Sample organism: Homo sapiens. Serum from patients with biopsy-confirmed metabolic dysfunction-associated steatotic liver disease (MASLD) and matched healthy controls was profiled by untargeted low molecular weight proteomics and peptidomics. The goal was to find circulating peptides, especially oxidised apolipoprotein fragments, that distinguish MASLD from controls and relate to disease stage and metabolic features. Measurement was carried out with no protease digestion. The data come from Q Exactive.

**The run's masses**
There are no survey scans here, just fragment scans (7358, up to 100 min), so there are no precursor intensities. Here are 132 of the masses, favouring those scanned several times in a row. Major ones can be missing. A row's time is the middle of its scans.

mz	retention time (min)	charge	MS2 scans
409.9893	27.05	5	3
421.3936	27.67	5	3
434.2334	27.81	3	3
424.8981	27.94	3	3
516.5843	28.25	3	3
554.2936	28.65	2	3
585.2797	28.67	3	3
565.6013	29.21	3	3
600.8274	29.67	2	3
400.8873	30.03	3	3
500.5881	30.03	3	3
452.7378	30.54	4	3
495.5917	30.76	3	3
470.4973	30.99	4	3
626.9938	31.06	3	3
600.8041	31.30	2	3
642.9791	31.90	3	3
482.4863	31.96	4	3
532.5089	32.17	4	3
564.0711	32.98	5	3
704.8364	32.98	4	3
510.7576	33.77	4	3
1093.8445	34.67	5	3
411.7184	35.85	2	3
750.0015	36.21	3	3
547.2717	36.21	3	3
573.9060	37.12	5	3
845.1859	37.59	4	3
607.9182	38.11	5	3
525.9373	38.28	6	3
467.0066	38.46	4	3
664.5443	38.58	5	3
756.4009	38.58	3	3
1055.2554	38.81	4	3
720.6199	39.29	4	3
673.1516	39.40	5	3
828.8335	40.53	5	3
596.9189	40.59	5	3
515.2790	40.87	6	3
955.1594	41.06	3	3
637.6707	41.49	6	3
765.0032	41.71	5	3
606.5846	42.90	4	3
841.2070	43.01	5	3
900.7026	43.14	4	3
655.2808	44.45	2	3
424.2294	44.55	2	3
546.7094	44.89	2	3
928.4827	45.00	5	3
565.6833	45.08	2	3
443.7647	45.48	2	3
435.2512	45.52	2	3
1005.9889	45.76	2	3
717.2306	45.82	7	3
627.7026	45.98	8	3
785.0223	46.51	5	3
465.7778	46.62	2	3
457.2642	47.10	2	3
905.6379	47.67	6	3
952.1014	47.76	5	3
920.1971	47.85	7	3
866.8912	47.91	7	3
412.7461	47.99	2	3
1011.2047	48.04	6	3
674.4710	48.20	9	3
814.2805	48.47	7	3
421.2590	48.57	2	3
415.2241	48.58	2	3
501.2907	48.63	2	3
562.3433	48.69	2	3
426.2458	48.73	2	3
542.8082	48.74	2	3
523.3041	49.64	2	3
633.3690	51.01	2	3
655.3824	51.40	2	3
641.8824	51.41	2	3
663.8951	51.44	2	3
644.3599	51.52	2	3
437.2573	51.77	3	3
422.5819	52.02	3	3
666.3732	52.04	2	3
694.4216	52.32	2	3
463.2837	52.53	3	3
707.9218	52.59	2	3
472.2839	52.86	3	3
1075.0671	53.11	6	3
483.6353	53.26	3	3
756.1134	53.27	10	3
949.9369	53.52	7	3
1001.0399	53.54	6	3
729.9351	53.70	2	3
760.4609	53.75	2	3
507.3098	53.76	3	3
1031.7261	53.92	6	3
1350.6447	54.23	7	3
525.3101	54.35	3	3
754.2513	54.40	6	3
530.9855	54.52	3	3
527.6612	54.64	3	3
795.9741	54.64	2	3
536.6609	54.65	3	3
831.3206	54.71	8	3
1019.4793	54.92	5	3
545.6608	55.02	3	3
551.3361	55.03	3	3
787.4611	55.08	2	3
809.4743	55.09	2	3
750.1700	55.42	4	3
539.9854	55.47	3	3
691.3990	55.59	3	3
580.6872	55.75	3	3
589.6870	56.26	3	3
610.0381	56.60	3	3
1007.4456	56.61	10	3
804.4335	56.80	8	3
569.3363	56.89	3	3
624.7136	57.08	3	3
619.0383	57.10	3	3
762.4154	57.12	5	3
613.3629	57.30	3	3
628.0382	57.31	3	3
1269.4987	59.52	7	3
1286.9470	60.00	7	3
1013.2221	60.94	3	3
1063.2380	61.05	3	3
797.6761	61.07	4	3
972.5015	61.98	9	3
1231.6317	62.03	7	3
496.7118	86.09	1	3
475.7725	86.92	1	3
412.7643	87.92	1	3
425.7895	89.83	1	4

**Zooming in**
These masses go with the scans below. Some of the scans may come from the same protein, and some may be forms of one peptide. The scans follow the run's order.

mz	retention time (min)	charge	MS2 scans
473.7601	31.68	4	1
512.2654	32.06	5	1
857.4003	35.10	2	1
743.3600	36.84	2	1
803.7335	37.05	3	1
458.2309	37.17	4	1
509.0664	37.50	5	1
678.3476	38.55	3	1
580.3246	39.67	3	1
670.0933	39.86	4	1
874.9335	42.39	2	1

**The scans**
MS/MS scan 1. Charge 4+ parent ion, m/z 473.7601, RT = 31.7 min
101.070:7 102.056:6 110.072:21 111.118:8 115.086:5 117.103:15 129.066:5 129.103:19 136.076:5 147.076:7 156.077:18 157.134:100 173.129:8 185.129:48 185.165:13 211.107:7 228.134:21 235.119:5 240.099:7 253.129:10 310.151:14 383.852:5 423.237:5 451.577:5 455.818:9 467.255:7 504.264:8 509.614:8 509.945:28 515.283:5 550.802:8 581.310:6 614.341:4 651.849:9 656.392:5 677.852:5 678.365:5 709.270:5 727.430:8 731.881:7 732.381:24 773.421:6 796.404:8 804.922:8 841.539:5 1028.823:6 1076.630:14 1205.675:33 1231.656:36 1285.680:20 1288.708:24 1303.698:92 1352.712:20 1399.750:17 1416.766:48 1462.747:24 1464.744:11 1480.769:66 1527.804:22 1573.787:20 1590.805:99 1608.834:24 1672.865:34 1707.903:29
Peak identities:
y1 +H	156.077
y2 +P	253.129
y3 +G	310.151
y4 +L	423.237
y9	1076.630
y10 +E	1205.675
y11 +M(ox)	1352.712
y11^3+	451.577
y12 +Q	1480.769
y13 +Q	1608.834
y13^2+	804.922
y14 +V	1707.903
b2 +AL	185.129
y2-H2O	235.119
y11-CH4SO	1288.708
y12-CH4SO	1416.766
y12-H2O	1462.747
y12-H2O^2+	731.881
y12-NH3^2+	732.381
y13-H2O	1590.805
y13-NH3^2+	796.404
a2	157.134
internal-VQ	228.134
Q immonium	101.070
E immonium	102.056
H immonium	110.072
Top hit: ALVQQM(ox)EQLRQKLGPH
Probability correct: 0.99

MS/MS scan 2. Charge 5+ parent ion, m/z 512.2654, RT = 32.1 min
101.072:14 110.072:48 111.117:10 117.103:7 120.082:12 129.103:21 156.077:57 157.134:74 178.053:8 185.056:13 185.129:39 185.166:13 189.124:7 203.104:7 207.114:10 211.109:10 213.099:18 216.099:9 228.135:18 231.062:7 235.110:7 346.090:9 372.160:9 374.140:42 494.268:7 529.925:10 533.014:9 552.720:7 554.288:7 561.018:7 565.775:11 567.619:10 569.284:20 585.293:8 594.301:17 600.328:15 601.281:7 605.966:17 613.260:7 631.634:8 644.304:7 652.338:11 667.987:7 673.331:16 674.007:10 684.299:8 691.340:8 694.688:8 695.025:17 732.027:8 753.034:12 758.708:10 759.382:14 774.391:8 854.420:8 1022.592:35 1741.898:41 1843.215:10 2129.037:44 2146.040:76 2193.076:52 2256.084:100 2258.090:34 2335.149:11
Against scan 1, this peptide measures about 665.28 Da heavier. Recurring here: that scan's b2 and y1. Moved by the same mass, divided by the ion's charge: scan 1's y9 to 1741.898 (y16 here), y11^3+ to 673.331 (y18^3+ here), y12 to 2146.040 (y19 here).
Peak identities:
y1 +H	156.077
y2 +G	213.099
y6	613.260
y7 +A	684.299
y16	1741.898
y18^3+ +M(ox)E	673.331
y19 +Q	2146.040
y20^3+ +Q	758.708
b2 +AL	185.129
y19-NH3	2129.037
y20-H2O	2256.084
a2	157.134
internal-VQ	228.135
Q immonium	101.072
H immonium	110.072
Top hit: ALVQQM(ox)EQLRQKLGPHAGDVEGH
Probability correct: 0.90

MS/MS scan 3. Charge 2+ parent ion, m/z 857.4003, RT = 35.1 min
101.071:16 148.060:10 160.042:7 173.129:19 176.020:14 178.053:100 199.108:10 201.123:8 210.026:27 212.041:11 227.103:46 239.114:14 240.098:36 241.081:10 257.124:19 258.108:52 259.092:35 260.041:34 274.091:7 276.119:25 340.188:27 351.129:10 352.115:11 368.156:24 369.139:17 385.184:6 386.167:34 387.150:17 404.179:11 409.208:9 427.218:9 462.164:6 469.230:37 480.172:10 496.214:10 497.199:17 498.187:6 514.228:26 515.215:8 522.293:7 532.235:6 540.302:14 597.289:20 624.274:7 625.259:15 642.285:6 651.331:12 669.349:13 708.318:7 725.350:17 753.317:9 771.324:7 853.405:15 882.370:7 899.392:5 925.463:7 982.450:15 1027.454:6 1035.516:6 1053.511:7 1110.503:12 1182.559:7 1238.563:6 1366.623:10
Peak identities:
y1 +E	148.060
y2 +Q	276.119
y3 +Q	404.179
y4 +Q	532.235
b2 +SL	201.123
b4 +PE	427.218
b5 +L	540.302
b6 +E	669.349
b8 +QQ	925.463
b9 +Q	1053.511
b10 +E	1182.559
y2-H2O	258.108
y2-NH3	259.092
y3-H2O	386.167
y3-NH3	387.150
y4-H2O	514.228
y4-NH3	515.215
y6-H2O	771.324
y7-H2O	899.392
y8-H2O	1027.454
b4-H2O	409.208
b5-H2O	522.293
b6-H2O	651.331
b9-H2O	1035.516
a2	173.129
internal-LPE	340.188
internal-QQQ	385.184
internal-PELE	469.230
internal-PELEQ	597.289
internal-PELEQQ	725.350
Q immonium	101.071
Top hit: SLPELEQQQEQQQE
Probability correct: 0.99

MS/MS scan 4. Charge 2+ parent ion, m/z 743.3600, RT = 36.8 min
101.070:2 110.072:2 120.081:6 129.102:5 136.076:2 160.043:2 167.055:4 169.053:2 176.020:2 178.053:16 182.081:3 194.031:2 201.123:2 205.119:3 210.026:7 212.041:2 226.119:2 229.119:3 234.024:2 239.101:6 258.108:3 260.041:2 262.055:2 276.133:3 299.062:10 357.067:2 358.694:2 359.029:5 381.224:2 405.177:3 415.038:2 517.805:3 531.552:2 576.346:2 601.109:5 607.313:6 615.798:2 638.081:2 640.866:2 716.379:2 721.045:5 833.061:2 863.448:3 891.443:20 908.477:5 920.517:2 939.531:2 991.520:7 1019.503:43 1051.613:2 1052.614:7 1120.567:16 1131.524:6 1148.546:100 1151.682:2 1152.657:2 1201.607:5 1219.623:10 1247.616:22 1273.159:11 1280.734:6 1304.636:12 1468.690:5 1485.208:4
Peak identities:
y1 +Y	182.081
y2 +G	239.101
b3 +(pyro)-QLR	381.224
b5 +PE	607.313
b7 +HF	891.443
b8 +Q	1019.503
b9 +E	1148.546
b10 +V	1247.616
b11 +G	1304.636
b9-NH3	1131.524
b10-NH3^2+	615.798
a7	863.448
a10	1219.623
internal-EV-CO	201.123
internal-EV	229.119
internal-QE	258.108
internal-FQ	276.133
internal-FQE	405.177
Q immonium	101.070
H immonium	110.072
F immonium	120.081
Y immonium	136.076
Top hit: (pyro)-QLRPEHFQEVGY
Probability correct: 0.99

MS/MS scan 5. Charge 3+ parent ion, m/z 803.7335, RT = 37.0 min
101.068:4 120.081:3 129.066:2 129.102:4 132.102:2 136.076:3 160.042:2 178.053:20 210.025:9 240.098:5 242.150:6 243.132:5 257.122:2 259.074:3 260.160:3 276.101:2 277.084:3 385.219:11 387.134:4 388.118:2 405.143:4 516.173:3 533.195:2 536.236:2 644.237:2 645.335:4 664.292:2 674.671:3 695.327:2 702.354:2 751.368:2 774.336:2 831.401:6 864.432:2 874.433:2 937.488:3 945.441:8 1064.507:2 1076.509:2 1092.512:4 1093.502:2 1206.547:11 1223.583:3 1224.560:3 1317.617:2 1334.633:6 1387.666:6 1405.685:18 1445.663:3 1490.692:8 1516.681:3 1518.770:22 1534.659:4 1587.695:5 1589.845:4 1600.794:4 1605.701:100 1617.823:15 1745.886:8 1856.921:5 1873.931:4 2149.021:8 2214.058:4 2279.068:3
Peak identities:
y1 +L	132.102
y2 +Q	260.160
y4 +M(ox)E	536.236
y5 +Q	664.292
b3 +RVE	385.219
b5 +PY	645.335
b6 +G	702.354
b7 +E	831.401
b8 +N	945.441
b9 +F	1092.512
b10 +N	1206.547
b11 +K	1334.633
b12 +A	1405.685
b13 +L	1518.770
b14 +V	1617.823
b15 +Q	1745.886
b16 +Q	1873.931
b16^2+	937.488
y2-H2O	242.150
y2-NH3	243.132
y6-H2O	774.336
y15-NH3^2+	874.433
b2-NH3^2+	120.081
b11-NH3	1317.617
b12-H2O	1387.666
b13-NH3^2+	751.368
b14-NH3	1600.794
b15-H2O^2+	864.432
b16-NH3	1856.921
a14	1589.845
internal-QQ	257.122
internal-M(ox)E-H2O	259.074
internal-QM(ox)	276.101
internal-M(ox)E	277.084
internal-QM(ox)E-H2O	387.134
internal-QM(ox)E	405.143
Y immonium	136.076
Top hit: RVEPYGENFNKALVQQM(ox)EQL
Probability correct: 0.99

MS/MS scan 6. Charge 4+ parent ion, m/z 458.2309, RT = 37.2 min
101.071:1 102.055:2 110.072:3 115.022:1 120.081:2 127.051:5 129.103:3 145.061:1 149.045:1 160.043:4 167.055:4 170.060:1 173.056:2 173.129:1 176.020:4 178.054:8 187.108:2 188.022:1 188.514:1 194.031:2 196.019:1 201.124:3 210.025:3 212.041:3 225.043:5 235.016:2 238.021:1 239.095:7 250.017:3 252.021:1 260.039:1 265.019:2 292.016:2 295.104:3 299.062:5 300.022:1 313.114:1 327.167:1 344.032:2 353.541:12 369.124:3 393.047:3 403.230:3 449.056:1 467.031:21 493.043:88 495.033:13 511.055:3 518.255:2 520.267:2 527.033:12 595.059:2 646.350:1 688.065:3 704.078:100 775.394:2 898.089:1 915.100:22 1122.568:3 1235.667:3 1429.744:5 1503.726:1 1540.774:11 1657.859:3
Peak identities:
y3 +LRD	403.230
y4 +D	518.255
y5 +K	646.350
y6 +E	775.394
y9 +SFL	1122.568
y10 +L	1235.667
y12 +GH	1429.744
y13^3+ +E	520.267
y14 +V	1657.859
b2 +GD	173.056
b14	1540.774
a2	145.061
E immonium	102.055
H immonium	110.072
F immonium	120.081
Top hit: GDVEGHLSFLEKDLRD
Probability correct: 0.90

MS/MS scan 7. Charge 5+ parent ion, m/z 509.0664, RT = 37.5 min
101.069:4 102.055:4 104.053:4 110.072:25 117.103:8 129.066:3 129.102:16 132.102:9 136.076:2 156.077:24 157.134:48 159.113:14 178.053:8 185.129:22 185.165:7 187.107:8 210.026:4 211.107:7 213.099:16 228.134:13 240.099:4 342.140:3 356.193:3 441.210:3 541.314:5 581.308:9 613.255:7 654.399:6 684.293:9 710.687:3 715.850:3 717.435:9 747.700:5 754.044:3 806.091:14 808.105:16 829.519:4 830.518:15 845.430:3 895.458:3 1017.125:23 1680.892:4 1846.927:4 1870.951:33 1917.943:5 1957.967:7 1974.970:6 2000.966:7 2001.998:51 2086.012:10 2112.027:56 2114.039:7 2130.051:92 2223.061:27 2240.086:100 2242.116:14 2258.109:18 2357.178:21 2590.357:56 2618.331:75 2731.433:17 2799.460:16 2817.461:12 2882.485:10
Against scan 2, this peptide measures about 15.99 Da lighter. Shared peaks include that scan's b2, y1, y2, y6 and y7. Shifted by that mass: scan 2's y19 to 2130.051.
Peak identities:
y1 +H	156.077
y2 +G	213.099
y3 +E	342.140
y4 +V	441.210
y6 +GD	613.255
y7 +A	684.293
y16^3+	581.308
y17 +E	1870.951
y18 +M	2001.998
y19 +Q	2130.051
y19^3+	710.687
y20 +Q	2258.109
y21 +V	2357.178
b2 +AL	185.129
y19-H2O	2112.027
y20-H2O	2240.086
a2	157.134
internal-AG	129.066
internal-VQ	228.134
internal-VQQ	356.193
Q immonium	101.069
E immonium	102.055
M immonium	104.053
H immonium	110.072
Top hit: ALVQQMEQLRQKLGPHAGDVEGH
Probability correct: 0.99

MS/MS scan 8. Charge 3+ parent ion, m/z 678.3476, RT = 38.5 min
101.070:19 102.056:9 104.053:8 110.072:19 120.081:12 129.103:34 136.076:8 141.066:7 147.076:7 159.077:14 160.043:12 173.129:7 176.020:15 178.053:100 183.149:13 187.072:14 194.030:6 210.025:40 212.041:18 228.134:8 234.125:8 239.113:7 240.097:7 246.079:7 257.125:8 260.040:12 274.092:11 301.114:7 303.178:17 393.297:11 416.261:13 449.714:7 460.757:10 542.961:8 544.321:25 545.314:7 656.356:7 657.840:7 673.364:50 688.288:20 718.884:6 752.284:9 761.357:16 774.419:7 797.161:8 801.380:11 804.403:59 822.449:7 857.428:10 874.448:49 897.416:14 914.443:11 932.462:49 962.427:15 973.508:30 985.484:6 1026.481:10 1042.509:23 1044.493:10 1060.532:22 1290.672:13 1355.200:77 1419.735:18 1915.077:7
Peak identities:
y1 +Q	147.076
y2 +R	303.178
y3 +L	416.261
y4 +Q	544.321
y5 +E	673.364
y6 +M	804.403
y7 +Q	932.462
y8 +Q	1060.532
b2 +GE	187.072
b3 +N	301.114
b7	761.357
b8 +L	874.448
b9 +V	973.508
y7-H2O	914.443
y8-H2O	1042.509
a2	159.077
Q immonium	101.070
E immonium	102.056
M immonium	104.053
F immonium	120.081
Top hit: GENFNKALVQQMEQLRQ
Probability correct: 0.99

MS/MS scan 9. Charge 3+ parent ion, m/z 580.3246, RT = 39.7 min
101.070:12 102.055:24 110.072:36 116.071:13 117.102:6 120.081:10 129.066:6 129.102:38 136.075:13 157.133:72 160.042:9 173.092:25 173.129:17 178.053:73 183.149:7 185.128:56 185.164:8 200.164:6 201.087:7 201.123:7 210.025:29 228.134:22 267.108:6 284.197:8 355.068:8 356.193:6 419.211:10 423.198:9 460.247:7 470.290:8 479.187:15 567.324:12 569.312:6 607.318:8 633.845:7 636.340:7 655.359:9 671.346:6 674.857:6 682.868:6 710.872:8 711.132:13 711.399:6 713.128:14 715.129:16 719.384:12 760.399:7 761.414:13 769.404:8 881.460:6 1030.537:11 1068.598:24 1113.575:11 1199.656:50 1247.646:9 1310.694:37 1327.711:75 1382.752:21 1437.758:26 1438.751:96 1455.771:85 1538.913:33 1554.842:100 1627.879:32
Against scan 7, this peptide measures about 802.34 Da lighter. Shared peaks include that scan's b2. Shifted by that mass: scan 7's y18 to 1199.656 (y10 here), y19 to 1327.711 (y11 here), y20 to 1455.771 (y12 here), y21 to 1554.842 (y13 here).
Peak identities:
y1 +P	116.071
y2 +G	173.092
y8^2+	470.290
y10 +ME	1199.656
y11 +Q	1327.711
y12 +Q	1455.771
y13 +V	1554.842
b2 +AL	185.128
b3 +V	284.197
y11-NH3	1310.694
y11-H2O^2+	655.359
y12-H2O	1437.758
y12-NH3	1438.751
y12-H2O^2+	719.384
y13-NH3^2+	769.404
a2	157.133
internal-VQ	228.134
internal-VQQ	356.193
Q immonium	101.070
E immonium	102.055
Top hit: ALVQQMEQLRQKLGP
Probability correct: 0.99

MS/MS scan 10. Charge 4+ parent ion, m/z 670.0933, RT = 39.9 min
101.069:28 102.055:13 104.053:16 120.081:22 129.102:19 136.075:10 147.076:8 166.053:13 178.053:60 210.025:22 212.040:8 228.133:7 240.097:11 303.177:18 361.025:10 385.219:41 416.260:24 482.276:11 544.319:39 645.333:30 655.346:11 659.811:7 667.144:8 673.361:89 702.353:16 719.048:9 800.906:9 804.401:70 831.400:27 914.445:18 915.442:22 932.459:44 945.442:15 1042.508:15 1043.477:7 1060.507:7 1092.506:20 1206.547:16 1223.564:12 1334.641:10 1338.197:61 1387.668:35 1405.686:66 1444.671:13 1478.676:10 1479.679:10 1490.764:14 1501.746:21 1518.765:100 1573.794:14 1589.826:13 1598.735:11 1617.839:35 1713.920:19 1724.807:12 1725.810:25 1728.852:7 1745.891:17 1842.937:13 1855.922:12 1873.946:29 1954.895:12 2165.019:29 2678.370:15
Compared with scan 8, the neutral mass is about 644.32 Da heavier. Shared peaks include scan 8's y1, y2, y3, y4, y5, y6 and y7. Moved by the same mass: that scan's b2 to 831.400 (b7 here), b3 to 945.442 (b8 here), b7 to 1405.686 (b12 here), b8 to 1518.765 (b13 here), b9 to 1617.839 (b14 here).
Peak identities:
y1 +Q	147.076
y2 +R	303.177
y3 +L	416.260
y4 +Q	544.319
y5 +E	673.361
y6 +M	804.401
y7 +Q	932.459
y8 +Q	1060.507
b3 +RVE	385.219
b4 +P	482.276
b5 +Y	645.333
b6 +G	702.353
b7 +E	831.400
b8 +N	945.442
b9 +F	1092.506
b10 +N	1206.547
b11 +K	1334.641
b12 +A	1405.686
b13 +L	1518.765
b14 +V	1617.839
b15 +Q	1745.891
b16 +Q	1873.946
y5-H2O	655.346
y7-H2O	914.445
y7-NH3	915.442
y8-H2O	1042.508
y8-NH3	1043.477
b2-NH3^2+	120.081
b12-H2O	1387.668
b13-NH3	1501.746
b14-NH3^2+	800.906
b15-NH3	1728.852
b16-H2O	1855.922
a13	1490.764
internal-VQ	228.133
E immonium	102.055
M immonium	104.053
Y immonium	136.075
Top hit: RVEPYGENFNKALVQQMEQLRQ
Probability correct: 0.99

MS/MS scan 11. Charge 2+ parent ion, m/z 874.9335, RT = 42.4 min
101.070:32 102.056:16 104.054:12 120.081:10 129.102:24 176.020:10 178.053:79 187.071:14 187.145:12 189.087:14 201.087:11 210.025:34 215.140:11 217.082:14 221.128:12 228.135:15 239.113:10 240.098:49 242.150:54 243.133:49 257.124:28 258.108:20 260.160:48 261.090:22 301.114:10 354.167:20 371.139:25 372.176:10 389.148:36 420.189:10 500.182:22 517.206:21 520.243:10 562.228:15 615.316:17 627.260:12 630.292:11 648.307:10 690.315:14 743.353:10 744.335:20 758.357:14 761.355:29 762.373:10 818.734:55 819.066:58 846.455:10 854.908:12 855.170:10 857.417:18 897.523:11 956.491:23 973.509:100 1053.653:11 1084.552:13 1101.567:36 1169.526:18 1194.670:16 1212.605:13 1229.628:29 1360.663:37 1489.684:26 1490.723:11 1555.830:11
Against scan 8, this peptide measures about 284.17 Da lighter. The peaks in common include scan 8's b2, b3, b7 and b9. Moved by the same mass: that scan's y4 to 260.160 (y2 here), y6 to 520.243 (y4 here), y7 to 648.307 (y5 here).
Peak identities:
y2 +QL	260.160
y4 +ME	520.243
y5 +Q	648.307
b2 +GE	187.071
b3 +N	301.114
b5 +FN	562.228
b6 +K	690.315
b7 +A	761.355
b9 +LV	973.509
b10 +Q	1101.567
b11 +Q	1229.628
b11^2+	615.316
b12 +M	1360.663
y2-H2O	242.150
y2-NH3	243.133
y3-NH3	372.176
y5-H2O	630.292
y6-H2O	758.357
b7-H2O	743.353
b7-NH3	744.335
b8-NH3	857.417
b9-NH3	956.491
b10-NH3	1084.552
b11-NH3	1212.605
internal-VQ	228.135
internal-EQ-H2O	240.098
internal-QQ	257.124
internal-EQ	258.108
internal-ME	261.090
internal-QME-H2O	371.139
internal-QME	389.148
internal-QQME	517.206
Q immonium	101.070
E immonium	102.056
M immonium	104.054
F immonium	120.081
Top hit: GENFNKALVQQMEQL
Probability correct: 0.99

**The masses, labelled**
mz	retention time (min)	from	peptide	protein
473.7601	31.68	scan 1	ALVQQM(ox)EQLRQKLGPH	APOA4
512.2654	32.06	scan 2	ALVQQM(ox)EQLRQKLGPHAGDVEGH	APOA4
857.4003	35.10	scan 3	SLPELEQQQEQQQE	APOA4
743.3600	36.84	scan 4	(pyro)-QLRPEHFQEVGY	ECM1
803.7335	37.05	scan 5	RVEPYGENFNKALVQQM(ox)EQL	APOA4
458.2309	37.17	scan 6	GDVEGHLSFLEKDLRD	APOA4
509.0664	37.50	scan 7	ALVQQMEQLRQKLGPHAGDVEGH	APOA4
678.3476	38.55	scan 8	GENFNKALVQQMEQLRQ	APOA4
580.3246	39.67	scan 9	ALVQQMEQLRQKLGP	APOA4
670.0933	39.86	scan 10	RVEPYGENFNKALVQQMEQLRQ	APOA4
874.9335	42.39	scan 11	GENFNKALVQQMEQL	APOA4

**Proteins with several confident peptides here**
- Scans 1, 2, 3, 5, 6, 7, 8, 9, 10 and 11: 9 peptides of Apolipoprotein A-IV (APOA4, P06727). These scans cover residues 306-349 and 369-382 of its 396 residues.